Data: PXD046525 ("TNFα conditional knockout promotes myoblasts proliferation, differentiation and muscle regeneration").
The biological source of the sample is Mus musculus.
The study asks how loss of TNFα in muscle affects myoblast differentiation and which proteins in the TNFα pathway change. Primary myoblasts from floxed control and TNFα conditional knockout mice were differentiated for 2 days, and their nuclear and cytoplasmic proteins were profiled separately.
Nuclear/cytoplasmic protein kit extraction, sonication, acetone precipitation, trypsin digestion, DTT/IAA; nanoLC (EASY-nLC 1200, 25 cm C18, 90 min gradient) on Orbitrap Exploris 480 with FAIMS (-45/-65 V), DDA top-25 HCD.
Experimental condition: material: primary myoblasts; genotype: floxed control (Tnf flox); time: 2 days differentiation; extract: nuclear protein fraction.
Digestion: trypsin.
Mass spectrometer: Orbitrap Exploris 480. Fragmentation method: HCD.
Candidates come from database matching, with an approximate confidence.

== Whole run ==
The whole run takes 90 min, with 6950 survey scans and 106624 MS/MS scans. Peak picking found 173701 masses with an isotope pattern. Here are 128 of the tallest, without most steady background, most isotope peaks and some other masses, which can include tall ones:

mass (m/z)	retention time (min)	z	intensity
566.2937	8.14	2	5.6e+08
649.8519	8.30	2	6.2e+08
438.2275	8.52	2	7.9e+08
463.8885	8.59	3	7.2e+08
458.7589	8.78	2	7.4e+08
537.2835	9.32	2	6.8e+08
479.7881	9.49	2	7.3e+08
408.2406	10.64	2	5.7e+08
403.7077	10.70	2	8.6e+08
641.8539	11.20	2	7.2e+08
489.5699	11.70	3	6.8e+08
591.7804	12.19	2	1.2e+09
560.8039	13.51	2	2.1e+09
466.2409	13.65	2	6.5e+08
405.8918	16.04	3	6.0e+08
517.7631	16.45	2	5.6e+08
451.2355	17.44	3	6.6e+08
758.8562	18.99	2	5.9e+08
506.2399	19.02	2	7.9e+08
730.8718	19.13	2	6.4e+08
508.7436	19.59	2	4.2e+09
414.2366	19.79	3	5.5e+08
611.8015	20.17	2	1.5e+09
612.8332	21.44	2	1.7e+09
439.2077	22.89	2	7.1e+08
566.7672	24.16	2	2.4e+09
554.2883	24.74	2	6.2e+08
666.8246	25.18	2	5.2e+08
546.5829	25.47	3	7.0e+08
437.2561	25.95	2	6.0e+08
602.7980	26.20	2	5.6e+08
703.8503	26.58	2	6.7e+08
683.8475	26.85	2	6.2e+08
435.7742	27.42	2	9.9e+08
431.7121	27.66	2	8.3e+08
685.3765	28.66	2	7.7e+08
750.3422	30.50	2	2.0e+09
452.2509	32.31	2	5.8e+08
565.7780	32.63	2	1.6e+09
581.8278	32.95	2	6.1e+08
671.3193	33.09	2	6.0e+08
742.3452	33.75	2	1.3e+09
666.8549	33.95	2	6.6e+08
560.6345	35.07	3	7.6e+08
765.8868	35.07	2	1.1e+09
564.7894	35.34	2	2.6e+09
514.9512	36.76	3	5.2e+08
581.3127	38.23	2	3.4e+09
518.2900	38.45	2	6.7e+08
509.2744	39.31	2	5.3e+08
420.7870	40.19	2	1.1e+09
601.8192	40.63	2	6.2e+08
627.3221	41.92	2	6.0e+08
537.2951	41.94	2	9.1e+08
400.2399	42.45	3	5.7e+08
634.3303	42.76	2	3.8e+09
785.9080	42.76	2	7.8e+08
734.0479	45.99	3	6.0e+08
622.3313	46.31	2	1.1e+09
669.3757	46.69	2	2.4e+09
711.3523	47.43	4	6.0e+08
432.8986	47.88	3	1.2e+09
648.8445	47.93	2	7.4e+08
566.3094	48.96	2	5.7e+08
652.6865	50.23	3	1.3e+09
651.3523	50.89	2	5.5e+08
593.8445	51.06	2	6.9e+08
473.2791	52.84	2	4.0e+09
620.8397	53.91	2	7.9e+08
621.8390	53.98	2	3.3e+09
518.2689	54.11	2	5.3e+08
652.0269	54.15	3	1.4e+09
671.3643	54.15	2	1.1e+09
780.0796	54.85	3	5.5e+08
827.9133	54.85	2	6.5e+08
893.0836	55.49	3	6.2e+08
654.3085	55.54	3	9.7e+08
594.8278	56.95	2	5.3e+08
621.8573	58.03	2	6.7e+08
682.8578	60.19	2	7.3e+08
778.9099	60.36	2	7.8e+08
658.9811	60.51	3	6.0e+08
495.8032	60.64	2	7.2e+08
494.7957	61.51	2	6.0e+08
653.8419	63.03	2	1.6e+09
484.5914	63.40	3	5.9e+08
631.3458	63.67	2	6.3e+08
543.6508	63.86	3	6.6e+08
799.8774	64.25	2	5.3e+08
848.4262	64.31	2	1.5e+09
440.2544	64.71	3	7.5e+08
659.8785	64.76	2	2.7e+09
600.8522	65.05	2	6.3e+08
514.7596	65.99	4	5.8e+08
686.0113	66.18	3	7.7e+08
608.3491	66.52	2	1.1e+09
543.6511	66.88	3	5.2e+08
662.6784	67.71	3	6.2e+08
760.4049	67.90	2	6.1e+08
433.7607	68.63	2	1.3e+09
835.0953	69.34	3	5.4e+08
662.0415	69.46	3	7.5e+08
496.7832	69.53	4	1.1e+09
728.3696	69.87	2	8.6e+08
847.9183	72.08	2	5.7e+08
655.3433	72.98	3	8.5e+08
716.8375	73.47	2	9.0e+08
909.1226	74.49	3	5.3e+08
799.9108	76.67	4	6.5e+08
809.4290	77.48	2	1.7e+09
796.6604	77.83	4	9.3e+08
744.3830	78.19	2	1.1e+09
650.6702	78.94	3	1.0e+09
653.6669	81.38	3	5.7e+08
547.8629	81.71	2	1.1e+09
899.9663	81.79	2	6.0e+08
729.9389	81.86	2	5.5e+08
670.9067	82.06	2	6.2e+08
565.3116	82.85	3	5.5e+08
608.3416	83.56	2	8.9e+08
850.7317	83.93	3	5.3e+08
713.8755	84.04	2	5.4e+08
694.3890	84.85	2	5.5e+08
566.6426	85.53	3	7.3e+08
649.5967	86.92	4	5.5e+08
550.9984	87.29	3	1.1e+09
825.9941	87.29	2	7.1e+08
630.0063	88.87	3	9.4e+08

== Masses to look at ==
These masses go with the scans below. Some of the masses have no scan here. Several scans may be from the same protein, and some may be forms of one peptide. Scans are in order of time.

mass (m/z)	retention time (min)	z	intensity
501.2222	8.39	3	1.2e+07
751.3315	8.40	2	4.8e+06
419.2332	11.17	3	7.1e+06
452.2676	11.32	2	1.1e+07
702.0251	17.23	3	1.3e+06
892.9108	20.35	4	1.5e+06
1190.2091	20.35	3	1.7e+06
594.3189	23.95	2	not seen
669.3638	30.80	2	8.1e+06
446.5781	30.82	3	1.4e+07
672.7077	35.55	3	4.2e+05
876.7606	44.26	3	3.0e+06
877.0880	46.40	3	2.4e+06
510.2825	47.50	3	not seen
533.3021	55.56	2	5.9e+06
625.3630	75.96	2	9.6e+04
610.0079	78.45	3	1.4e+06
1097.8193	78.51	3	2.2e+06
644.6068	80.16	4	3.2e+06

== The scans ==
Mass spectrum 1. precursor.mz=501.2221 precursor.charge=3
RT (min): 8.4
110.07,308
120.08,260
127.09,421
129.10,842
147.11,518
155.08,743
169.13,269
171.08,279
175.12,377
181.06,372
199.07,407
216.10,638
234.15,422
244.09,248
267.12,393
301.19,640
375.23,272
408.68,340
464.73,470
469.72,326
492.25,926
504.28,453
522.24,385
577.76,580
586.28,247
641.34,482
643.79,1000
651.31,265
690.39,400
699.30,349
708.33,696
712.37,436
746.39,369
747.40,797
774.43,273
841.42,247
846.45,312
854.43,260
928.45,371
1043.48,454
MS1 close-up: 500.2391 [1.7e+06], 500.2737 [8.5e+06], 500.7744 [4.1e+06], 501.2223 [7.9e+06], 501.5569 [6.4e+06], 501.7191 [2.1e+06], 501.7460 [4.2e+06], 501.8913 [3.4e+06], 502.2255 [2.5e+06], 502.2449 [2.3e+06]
Explained peaks: imm H (110.07); y1 (175.12); b2-NH3 (199.07); b2 (216.10); QD internal (244.09); y3 (375.23); y8++ (464.73); y4 (504.28); y9++ (522.24); y10-NH3++ (577.76); y10++ (586.28); y5 (641.34); y11++ (643.79); y12-NH3++ (699.30); y6 (712.37); y7 (841.42); y8 (928.45); y9 (1043.48)
Call: SQDQDSEAHELSR (99%)
Protein: Zinc finger CCCH domain-containing protein 18 (Zc3h18, Q0P678)

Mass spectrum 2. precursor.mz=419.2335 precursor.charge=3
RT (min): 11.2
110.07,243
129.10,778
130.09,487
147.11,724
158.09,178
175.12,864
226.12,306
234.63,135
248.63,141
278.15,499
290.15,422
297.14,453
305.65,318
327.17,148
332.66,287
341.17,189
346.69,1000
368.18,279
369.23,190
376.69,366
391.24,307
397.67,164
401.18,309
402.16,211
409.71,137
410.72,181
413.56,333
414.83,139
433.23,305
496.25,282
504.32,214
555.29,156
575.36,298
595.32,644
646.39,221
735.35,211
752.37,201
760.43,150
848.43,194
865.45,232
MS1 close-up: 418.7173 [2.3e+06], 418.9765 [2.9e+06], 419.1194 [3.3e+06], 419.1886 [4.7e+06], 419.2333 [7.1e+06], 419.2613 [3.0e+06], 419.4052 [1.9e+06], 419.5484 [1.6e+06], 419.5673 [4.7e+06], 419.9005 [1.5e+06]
Explained peaks: imm H (110.07); y1-H2O (129.10); y1-NH3 (130.09); y1 (147.11); b4++ (248.63); y2 (278.15); b5-NH3++ (297.14); b5++ (305.65); b6-NH3++ (332.66); b6++ (341.17); b7-NH3++ (368.18); b7++ (376.69); y3 (391.24); precursor-NH3+++ (413.56); b8++ (433.23); b4 (496.25); y4 (504.32); b10++ (555.29); y5 (575.36); y6 (646.39); b7-NH3 (735.35); b7 (752.37); y7 (760.43); b8-NH3 (848.43); b8 (865.45)
Call: KETHNAAIIMK (99%)
Protein: Glia maturation factor beta (Gmfb, Q9CQI3)

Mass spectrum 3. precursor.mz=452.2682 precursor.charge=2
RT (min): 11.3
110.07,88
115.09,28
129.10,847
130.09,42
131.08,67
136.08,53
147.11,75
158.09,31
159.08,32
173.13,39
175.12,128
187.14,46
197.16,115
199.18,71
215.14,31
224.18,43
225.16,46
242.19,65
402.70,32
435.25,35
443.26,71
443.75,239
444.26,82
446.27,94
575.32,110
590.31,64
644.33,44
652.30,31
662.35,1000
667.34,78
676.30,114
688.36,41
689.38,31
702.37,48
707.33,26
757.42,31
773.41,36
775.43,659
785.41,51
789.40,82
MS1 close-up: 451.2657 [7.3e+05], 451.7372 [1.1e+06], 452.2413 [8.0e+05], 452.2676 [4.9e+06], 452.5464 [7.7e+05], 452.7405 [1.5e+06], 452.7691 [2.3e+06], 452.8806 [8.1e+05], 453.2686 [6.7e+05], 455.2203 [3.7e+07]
Explained peaks: y1-NH3 (158.09); y1 (175.12); TL-CO internal (187.14); TL internal (215.14); b2-H2O (224.18); b2-NH3 (225.16); b2 (242.19); precursor-H2O++ (443.26); precursor-NH3++ (443.75); y4 (446.27); y5 (575.32); y6-H2O (644.33); y6 (662.35); y7-H2O (757.42); y7 (775.43)
Call: KLSETLGR (99%)
Protein: LIM and senescent cell antigen-like-containing domain protein 1 (Lims1, Q99JW4)

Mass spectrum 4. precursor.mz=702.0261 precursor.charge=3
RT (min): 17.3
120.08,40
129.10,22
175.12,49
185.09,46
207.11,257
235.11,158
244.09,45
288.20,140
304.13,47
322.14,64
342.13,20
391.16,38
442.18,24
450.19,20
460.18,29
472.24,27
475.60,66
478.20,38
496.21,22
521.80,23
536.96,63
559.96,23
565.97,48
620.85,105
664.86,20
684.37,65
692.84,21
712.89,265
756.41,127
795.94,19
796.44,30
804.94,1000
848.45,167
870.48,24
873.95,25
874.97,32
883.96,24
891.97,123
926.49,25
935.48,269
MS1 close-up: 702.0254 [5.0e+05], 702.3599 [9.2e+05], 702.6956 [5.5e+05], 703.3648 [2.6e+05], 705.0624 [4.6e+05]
Explained peaks: imm F (120.08); y1 (175.12); SP internal (185.09); a2 (207.11); b2 (235.11); b3-H2O (304.13); b3 (322.14); b4-H2O (391.16); b5-H2O (478.20); b5 (496.21); y9++ (521.80); y11++ (620.85); y13++ (712.89); y14++ (756.41); y15-H2O++ (795.94); y15-H2O++ M+1 (796.44); y15++ (804.94); y16++ (848.45); y17++ (891.97); y18-H2O++ (926.49); y18++ (935.48)
Call: SFSSSPSPSPTPSPHRPPVR (90%)
Protein: Zinc finger CCCH domain-containing protein 18 (Zc3h18, Q0P678)

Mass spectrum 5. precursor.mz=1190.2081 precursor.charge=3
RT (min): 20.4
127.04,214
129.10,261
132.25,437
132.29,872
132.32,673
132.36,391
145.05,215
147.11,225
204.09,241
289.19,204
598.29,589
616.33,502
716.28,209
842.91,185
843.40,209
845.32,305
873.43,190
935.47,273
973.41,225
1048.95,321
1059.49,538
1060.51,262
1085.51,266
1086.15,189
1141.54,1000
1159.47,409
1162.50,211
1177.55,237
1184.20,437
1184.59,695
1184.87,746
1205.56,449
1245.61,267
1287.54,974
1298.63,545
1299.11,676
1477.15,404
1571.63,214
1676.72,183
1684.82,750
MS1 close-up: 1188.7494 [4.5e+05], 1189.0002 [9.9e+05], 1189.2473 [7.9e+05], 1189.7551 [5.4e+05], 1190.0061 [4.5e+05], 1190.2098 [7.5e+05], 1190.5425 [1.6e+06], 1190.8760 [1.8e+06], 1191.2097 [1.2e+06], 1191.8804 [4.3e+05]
Explained peaks: y1-H2O (129.10); y1 (147.11); y3 (289.19); PGEEGK internal (598.29); y6 (616.33); b7 (716.28); y16++ (842.91); b8 (845.32); y8 (873.43); y18++ (935.47); b9 (973.41); b21++ (1048.95); y10 (1059.49); y22++ (1141.54); b11 (1159.47); b23++ (1162.50); precursor-H2O+++ (1184.20); y24++ (1205.56); y12 (1245.61); b13 (1287.54); b29++ (1477.15); y32-NH3++ (1676.72); y16 (1684.82)
Call: AGAEEEEEKGEGAPGEEGKPDVQSVGEQEPTEAAK (90%)
Protein: Zinc finger CCCH domain-containing protein 18 (Zc3h18, Q0P678)

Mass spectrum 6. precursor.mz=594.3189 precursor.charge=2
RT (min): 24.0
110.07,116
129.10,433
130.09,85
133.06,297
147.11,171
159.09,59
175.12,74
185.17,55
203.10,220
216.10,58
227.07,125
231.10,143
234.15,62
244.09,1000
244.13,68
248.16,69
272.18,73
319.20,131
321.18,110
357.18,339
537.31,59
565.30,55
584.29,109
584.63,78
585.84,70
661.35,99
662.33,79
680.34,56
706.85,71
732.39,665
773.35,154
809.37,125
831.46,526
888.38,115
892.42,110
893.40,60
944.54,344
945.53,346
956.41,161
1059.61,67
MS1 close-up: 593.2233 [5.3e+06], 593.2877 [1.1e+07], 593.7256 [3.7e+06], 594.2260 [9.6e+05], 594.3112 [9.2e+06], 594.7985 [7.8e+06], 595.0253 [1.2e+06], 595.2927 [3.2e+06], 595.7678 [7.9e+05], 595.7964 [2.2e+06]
Explained peaks: y1-H2O (129.10); y1-NH3 (130.09); y1 (147.11); a2 (216.10); b2-NH3 (227.07); b2 (244.09); y3 (319.20); b3 (357.18); y6 (661.35); y7 (732.39); y8 (831.46); y9 (944.54)
Call: DQLVAQDVTAK (99%)
Protein: Coiled-coil domain-containing protein 186 (Ccdc186, Q8C9S4)
Likely co-fragmented peptide: TEM[Oxidation]EDLMSSK [z=2] - b2 (231.10); y2 (234.15); y3 (321.18); y5 (565.30); y7 (809.37); y8 (956.41)

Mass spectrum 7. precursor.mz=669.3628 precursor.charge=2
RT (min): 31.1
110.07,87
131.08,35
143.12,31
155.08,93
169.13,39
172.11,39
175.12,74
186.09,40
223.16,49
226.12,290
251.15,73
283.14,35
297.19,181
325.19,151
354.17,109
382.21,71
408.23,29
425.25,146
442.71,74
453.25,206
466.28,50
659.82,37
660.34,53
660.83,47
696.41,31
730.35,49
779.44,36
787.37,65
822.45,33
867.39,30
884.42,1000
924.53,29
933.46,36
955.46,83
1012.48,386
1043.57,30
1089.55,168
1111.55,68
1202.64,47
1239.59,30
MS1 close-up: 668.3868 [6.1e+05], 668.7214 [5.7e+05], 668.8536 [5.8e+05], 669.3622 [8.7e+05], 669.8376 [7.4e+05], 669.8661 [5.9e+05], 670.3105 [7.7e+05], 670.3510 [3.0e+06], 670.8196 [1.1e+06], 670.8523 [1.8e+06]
Explained peaks: imm H (110.07); y1 (175.12); b2 (186.09); y6 (696.41); y8 (924.53); b9-H2O (933.46)
Call: ANVELDHATLVR (90%)
Protein: Transducin beta-like protein 2 (Tbl2, Q9R099)

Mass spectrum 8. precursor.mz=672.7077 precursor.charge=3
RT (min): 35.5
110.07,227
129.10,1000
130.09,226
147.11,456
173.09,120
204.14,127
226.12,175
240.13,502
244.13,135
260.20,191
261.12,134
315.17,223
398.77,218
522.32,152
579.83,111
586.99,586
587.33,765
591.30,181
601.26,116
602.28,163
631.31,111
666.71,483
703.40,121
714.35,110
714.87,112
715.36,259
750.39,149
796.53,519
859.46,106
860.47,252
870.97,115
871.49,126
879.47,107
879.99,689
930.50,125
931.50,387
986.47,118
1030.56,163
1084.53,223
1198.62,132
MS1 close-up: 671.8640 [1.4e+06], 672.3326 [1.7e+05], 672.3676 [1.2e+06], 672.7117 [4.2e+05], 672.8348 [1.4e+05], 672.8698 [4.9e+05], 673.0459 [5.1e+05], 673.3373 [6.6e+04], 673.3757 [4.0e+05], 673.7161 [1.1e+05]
Explained peaks: imm H (110.07); y1-H2O (129.10); y1-NH3 (130.09); y1 (147.11); b2-H2O (240.13); y2 (260.20); y8++ (398.77); y16+++ (586.99); y16+++ M+1 (587.33); b10-NH3++ (602.28); precursor-H2O+++ (666.71); y13++ (703.40); y8 (796.53); y16-H2O++ (870.97); y16-NH3++ (871.49); y16++ (879.99)
Call: EKPQQHSFTHPLLAAALK (90%)
Protein: Transducin beta-like protein 2 (Tbl2, Q9R099)

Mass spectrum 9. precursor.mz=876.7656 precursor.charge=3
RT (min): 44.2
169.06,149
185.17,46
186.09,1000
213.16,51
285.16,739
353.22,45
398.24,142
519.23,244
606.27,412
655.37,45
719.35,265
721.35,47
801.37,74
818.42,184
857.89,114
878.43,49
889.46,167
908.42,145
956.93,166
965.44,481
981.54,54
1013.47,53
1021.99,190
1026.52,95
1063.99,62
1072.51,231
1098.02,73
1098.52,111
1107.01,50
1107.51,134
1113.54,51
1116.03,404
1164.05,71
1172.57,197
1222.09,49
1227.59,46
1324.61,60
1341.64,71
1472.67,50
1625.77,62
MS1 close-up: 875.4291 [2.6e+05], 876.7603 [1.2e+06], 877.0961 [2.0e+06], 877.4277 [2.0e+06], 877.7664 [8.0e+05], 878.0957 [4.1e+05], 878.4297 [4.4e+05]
Explained peaks: b2-NH3 (169.06); VL-CO internal (185.17); b2 (186.09); VL internal (213.16); b3 (285.16); b4 (398.24); y4 (519.23); y5 (606.27); y6 (719.35); y7 (818.42); y15++ (857.89); y8 (889.46); y16++ (908.42); y17-NH3++ (956.93); y17++ (965.44); y18-NH3++ (1013.47); y18++ (1021.99); y9 (1026.52); y19-NH3++ (1063.99); y19++ (1072.51); y20-H2O++ (1107.01); y20-NH3++ (1107.51); y10 (1113.54); y20++ (1116.03); y21-NH3++ (1164.05); y21++ (1172.57); y22++ (1222.09); y11 (1227.59); y12-NH3 (1324.61); y12 (1341.64); y13 (1472.67)
Call: GQVLSTINTNQMNNSHAVISPC[Carbamidomethyl]SR (90%)
Protein: Transducin beta-like protein 2 (Tbl2, Q9R099)

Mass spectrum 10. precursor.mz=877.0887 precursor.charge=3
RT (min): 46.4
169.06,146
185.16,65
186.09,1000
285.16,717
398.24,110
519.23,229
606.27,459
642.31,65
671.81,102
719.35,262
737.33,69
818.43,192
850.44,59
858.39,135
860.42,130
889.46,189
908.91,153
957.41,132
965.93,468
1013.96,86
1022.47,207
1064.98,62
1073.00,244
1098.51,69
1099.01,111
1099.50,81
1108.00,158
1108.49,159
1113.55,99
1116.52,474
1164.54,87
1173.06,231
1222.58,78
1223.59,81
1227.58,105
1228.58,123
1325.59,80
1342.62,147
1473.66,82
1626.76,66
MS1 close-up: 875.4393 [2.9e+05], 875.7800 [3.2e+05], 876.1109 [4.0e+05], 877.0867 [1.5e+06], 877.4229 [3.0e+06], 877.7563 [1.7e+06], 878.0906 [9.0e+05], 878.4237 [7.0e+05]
Compared with scan 9, this peptide measures about 0.97 Da heavier. Shared peaks include that scan's b3, b4, y4, y5, y6, y7, y8 and y10. Shifted by that mass, divided by the ion's charge: that scan's y11 to 1228.58, y12 to 1342.62, y13 to 1473.66, y15++ to 858.39, y16++ to 908.91.
Explained peaks: b2-NH3 (169.06); b2 (186.09); b3 (285.16); b4 (398.24); y4 (519.23); y5 (606.27); y12++ (671.81); y6 (719.35); y13++ (737.33); y7 (818.43); y15++ (858.39); y8 (889.46); y16++ (908.91); y17-NH3++ (957.41); y17++ (965.93); y18-NH3++ (1013.96); y18++ (1022.47); y19++ (1073.00); y20-NH3++ (1108.00); y10 (1113.55); y20++ (1116.52); y21-NH3++ (1164.54); y21++ (1173.06); y22++ (1222.58); y11 (1228.58); y12-NH3 (1325.59); y12 (1342.62); y13 (1473.66)
Call: GQVLSTINTNQMNN[Deamidated]SHAVISPC[Carbamidomethyl]SR (80%); or GQVLSTINTNQMN[Deamidated]NSHAVISPC[Carbamidomethyl]SR (20%)
Same sequence; the site is what is uncertain.
Protein: Transducin beta-like protein 2 (Tbl2, Q9R099)

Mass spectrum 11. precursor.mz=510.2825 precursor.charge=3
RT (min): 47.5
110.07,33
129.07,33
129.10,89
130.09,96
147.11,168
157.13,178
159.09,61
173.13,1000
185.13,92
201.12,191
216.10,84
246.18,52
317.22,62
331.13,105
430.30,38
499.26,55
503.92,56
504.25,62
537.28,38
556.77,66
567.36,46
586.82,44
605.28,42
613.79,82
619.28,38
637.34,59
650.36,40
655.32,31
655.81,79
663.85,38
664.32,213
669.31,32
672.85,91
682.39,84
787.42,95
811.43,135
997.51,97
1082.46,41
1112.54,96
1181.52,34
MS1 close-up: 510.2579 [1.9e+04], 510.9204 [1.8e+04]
Explained peaks: imm H (110.07); a2 (157.13); b2 (185.13); y8-NH3++ (499.26); y4 (537.28); y10++ (586.82); y11++ (637.34); y5 (650.36); y12-H2O++ (663.85); y12++ (672.85); y6 (787.42)
Call: ALATGTNIHLFNTR (90%)
Protein: Transducin beta-like protein 2 (Tbl2, Q9R099)

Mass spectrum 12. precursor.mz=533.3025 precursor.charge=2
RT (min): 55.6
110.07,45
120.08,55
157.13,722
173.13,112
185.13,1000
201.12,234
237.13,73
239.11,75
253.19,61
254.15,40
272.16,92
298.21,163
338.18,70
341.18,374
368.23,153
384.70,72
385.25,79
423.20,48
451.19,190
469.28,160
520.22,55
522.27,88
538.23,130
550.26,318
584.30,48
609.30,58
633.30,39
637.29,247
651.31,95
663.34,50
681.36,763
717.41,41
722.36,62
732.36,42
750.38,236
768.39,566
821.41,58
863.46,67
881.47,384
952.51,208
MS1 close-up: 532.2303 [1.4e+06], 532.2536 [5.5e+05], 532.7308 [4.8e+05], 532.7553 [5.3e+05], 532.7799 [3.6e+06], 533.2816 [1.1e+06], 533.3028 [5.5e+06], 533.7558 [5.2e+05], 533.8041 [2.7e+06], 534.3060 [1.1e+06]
Explained peaks: imm H (110.07); a2 (157.13); LS-CO internal (173.13); b2 (185.13); LS internal (201.12); HV internal (237.13); TH internal (239.11); ALS-H2O internal (254.15); ALS internal (272.16); b3 (298.21); THV internal (338.18); y6++ (341.18); y3 (368.23); y7++ (384.70); b4 (385.25); PDTH internal (451.19); y4 (469.28); PDTHV internal (550.26); y5 (584.30); y6-H2O (663.34); y6 (681.36); y7-H2O (750.38); y7 (768.39); y8-H2O (863.46); y8 (881.47); y9 (952.51)
Call: LALSPDTHVL (99%)
Protein: Transducin beta-like protein 2 (Tbl2, Q9R099)

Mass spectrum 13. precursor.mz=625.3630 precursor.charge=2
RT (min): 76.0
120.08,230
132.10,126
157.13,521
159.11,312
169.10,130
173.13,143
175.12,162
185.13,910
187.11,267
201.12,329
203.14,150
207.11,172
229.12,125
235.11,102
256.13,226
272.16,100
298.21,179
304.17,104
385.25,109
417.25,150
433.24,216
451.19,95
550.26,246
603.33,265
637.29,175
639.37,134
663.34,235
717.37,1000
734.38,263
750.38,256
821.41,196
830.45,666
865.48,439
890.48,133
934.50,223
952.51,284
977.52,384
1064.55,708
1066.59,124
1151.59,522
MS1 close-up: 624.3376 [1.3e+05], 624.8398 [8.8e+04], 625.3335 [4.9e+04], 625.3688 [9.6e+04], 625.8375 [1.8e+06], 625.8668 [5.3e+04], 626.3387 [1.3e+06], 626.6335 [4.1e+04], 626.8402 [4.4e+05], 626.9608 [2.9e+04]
Against scan 12, this peptide measures about 184.12 Da heavier. Shared peaks include that scan's b2, b3 and b4. Shifted by that mass, divided by the ion's charge: scan 12's y6 to 865.48 (y8 here), y6++ to 433.24 (y8++ here), y7 to 952.51 (y9 here).
Explained peaks: y1 (132.10); a2 (157.13); b2 (185.13); y2 (203.14); ALS internal (272.16); b3 (298.21); b4 (385.25); y8++ (433.24); PDTH internal (451.19); PDTHV internal (550.26); PDTHVL internal (663.34); y8 (865.48); b9 (934.50); y9 (952.51)
Call: LALSPDTHVLAL (99%)
Protein: Transducin beta-like protein 2 (Tbl2, Q9R099)

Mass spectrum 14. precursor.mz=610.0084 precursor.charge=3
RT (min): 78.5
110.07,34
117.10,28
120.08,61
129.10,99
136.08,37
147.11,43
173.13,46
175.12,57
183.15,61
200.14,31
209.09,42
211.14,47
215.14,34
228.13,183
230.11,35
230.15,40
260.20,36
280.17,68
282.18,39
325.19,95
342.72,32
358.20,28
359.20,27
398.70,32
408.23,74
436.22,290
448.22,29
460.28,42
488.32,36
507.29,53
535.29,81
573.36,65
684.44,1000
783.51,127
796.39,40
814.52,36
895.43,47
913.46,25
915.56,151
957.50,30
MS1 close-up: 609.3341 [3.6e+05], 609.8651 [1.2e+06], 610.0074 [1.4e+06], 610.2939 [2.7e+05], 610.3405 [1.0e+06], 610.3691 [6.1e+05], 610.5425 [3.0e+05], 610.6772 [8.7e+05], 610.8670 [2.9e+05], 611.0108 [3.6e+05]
Explained peaks: y1-H2O (129.10); y1 (147.11); b2 (230.15); y2 (260.20); b3 (359.20); b7-H2O++ (398.70); y4 (460.28); y5 (573.36); b7-H2O (796.39); b8 (913.46); y8 (915.56)
Call: TKEPEQTVTQILAELK (90%)
Protein: Coiled-coil domain-containing protein 186 (Ccdc186, Q8C9S4)

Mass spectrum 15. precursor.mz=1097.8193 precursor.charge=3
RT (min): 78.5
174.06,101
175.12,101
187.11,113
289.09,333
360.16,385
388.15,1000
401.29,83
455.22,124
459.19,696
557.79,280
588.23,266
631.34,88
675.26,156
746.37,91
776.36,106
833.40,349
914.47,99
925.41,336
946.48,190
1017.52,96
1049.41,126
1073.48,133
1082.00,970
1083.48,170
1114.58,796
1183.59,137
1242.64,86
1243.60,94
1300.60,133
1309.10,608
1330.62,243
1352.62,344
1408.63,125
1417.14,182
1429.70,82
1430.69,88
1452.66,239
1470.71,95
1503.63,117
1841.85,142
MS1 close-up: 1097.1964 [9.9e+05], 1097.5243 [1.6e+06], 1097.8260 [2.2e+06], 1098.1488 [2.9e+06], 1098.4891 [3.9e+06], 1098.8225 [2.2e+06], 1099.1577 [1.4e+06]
Explained peaks: b1 (174.06); y1 (175.12); b2 (289.09); a3 (360.16); b3 (388.15); y3 (401.29); PELD internal (455.22); b4 (459.19); y10++ (557.79); b5 (588.23); y5 (631.34); b6 (675.26); y6 (746.37); y7 (833.40); y8 (946.48); y9 (1017.52); y19-NH3++ (1073.48); y19++ (1082.00); y10 (1114.58); y11 (1242.64); y23-NH3++ (1300.60); y23++ (1309.10); y24++ (1352.62); y25-NH3++ (1408.63); y25++ (1417.14); y26++ (1452.66); y16 (1841.85)
Call: [Acetyl]-MDVAESPELDPHSPEDEEQPALSDDDILR (99%)
Protein: Zinc finger CCCH domain-containing protein 18 (Zc3h18, Q0P678)
Likely co-fragmented peptide: KFGNSEFDPPGPNVATTTVSDDVSMTFITSK [z=3] - y8 (914.47); b8 (925.41); y12 (1330.62); y13 (1429.70)

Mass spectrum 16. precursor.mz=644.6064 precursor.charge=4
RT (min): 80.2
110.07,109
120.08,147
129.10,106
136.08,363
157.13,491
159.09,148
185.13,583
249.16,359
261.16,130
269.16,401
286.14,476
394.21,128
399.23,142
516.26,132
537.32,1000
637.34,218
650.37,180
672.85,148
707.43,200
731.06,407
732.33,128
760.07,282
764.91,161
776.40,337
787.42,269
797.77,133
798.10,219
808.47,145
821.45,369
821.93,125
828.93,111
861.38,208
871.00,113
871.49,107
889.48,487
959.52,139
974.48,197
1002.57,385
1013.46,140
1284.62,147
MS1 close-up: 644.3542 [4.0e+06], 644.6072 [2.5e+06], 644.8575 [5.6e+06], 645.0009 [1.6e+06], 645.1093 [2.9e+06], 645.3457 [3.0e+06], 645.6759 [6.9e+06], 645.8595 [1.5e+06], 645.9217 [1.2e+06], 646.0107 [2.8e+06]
Against scan 11, this peptide measures about 1046.57 Da heavier. The peaks in common include that scan's y5, y6, y11++ and y12++.
Explained peaks: imm H (110.07); imm F (120.08); a2 (157.13); b2 (185.13); y6++ (394.21); y11++ (637.34); y5 (650.37); y12++ (672.85); y20+++ (731.06); y21+++ (760.07); y14++ (764.91); y6 (787.42); y22+++ (797.77); y22+++ M+1 (798.10); y15++ (821.45); y16++ (871.00)
Call: LALSPDTHVLALATGTNIHLFNTR (90%)
Protein: Transducin beta-like protein 2 (Tbl2, Q9R099)
Likely co-fragmented peptide: DNHLLGTFDLTGIPPAPR [z=3] - y5 (537.32); y8 (808.47); b9 (1013.46); b12 (1284.62)

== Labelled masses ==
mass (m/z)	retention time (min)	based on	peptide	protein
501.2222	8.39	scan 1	SQDQDSEAHELSR	Zc3h18
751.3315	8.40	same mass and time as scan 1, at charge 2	SQDQDSEAHELSR	Zc3h18
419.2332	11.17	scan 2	KETHNAAIIMK	Gmfb
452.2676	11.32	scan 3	KLSETLGR	Lims1
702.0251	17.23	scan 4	SFSSSPSPSPTPSPHRPPVR	Zc3h18
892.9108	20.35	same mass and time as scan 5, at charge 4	AGAEEEEEKGEGAPGEEGKPDVQSVGEQEPTEAAK	Zc3h18
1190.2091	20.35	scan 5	AGAEEEEEKGEGAPGEEGKPDVQSVGEQEPTEAAK	Zc3h18
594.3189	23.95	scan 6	DQLVAQDVTAK	Ccdc186
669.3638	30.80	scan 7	ANVELDHATLVR	Tbl2
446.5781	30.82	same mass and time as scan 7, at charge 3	ANVELDHATLVR	Tbl2
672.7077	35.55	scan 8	EKPQQHSFTHPLLAAALK	Tbl2
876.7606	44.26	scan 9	GQVLSTINTNQMNNSHAVISPC[Carbamidomethyl]SR	Tbl2
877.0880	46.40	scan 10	GQVLSTINTNQMNN[Deamidated]SHAVISPC[Carbamidomethyl]SR (site uncertain)	Tbl2
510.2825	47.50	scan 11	ALATGTNIHLFNTR	Tbl2
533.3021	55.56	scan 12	LALSPDTHVL	Tbl2
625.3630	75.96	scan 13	LALSPDTHVLAL	Tbl2
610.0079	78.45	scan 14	TKEPEQTVTQILAELK	Ccdc186
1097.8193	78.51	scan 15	[Acetyl]-MDVAESPELDPHSPEDEEQPALSDDDILR	Zc3h18
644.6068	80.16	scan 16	LALSPDTHVLALATGTNIHLFNTR	Tbl2

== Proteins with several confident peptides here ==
- Scans 1, 4, 5 and 15: 4 peptides of Zinc finger CCCH domain-containing protein 18 (Zc3h18, Q0P678). These scans cover residues 1-29, 75-87, 146-180 and 597-616 of its 948 residues.
- Scans 6 and 14: 2 peptides of Coiled-coil domain-containing protein 186 (Ccdc186, Q8C9S4). These scans cover residues 126-141 and 289-299 of its 917 residues.
- Scans 7, 8, 9, 10, 11, 12, 13 and 16: 7 peptides of Transducin beta-like protein 2 (Tbl2, Q9R099). These scans cover residues 66-83, 128-139, 215-238 and 332-355 of its 442 residues.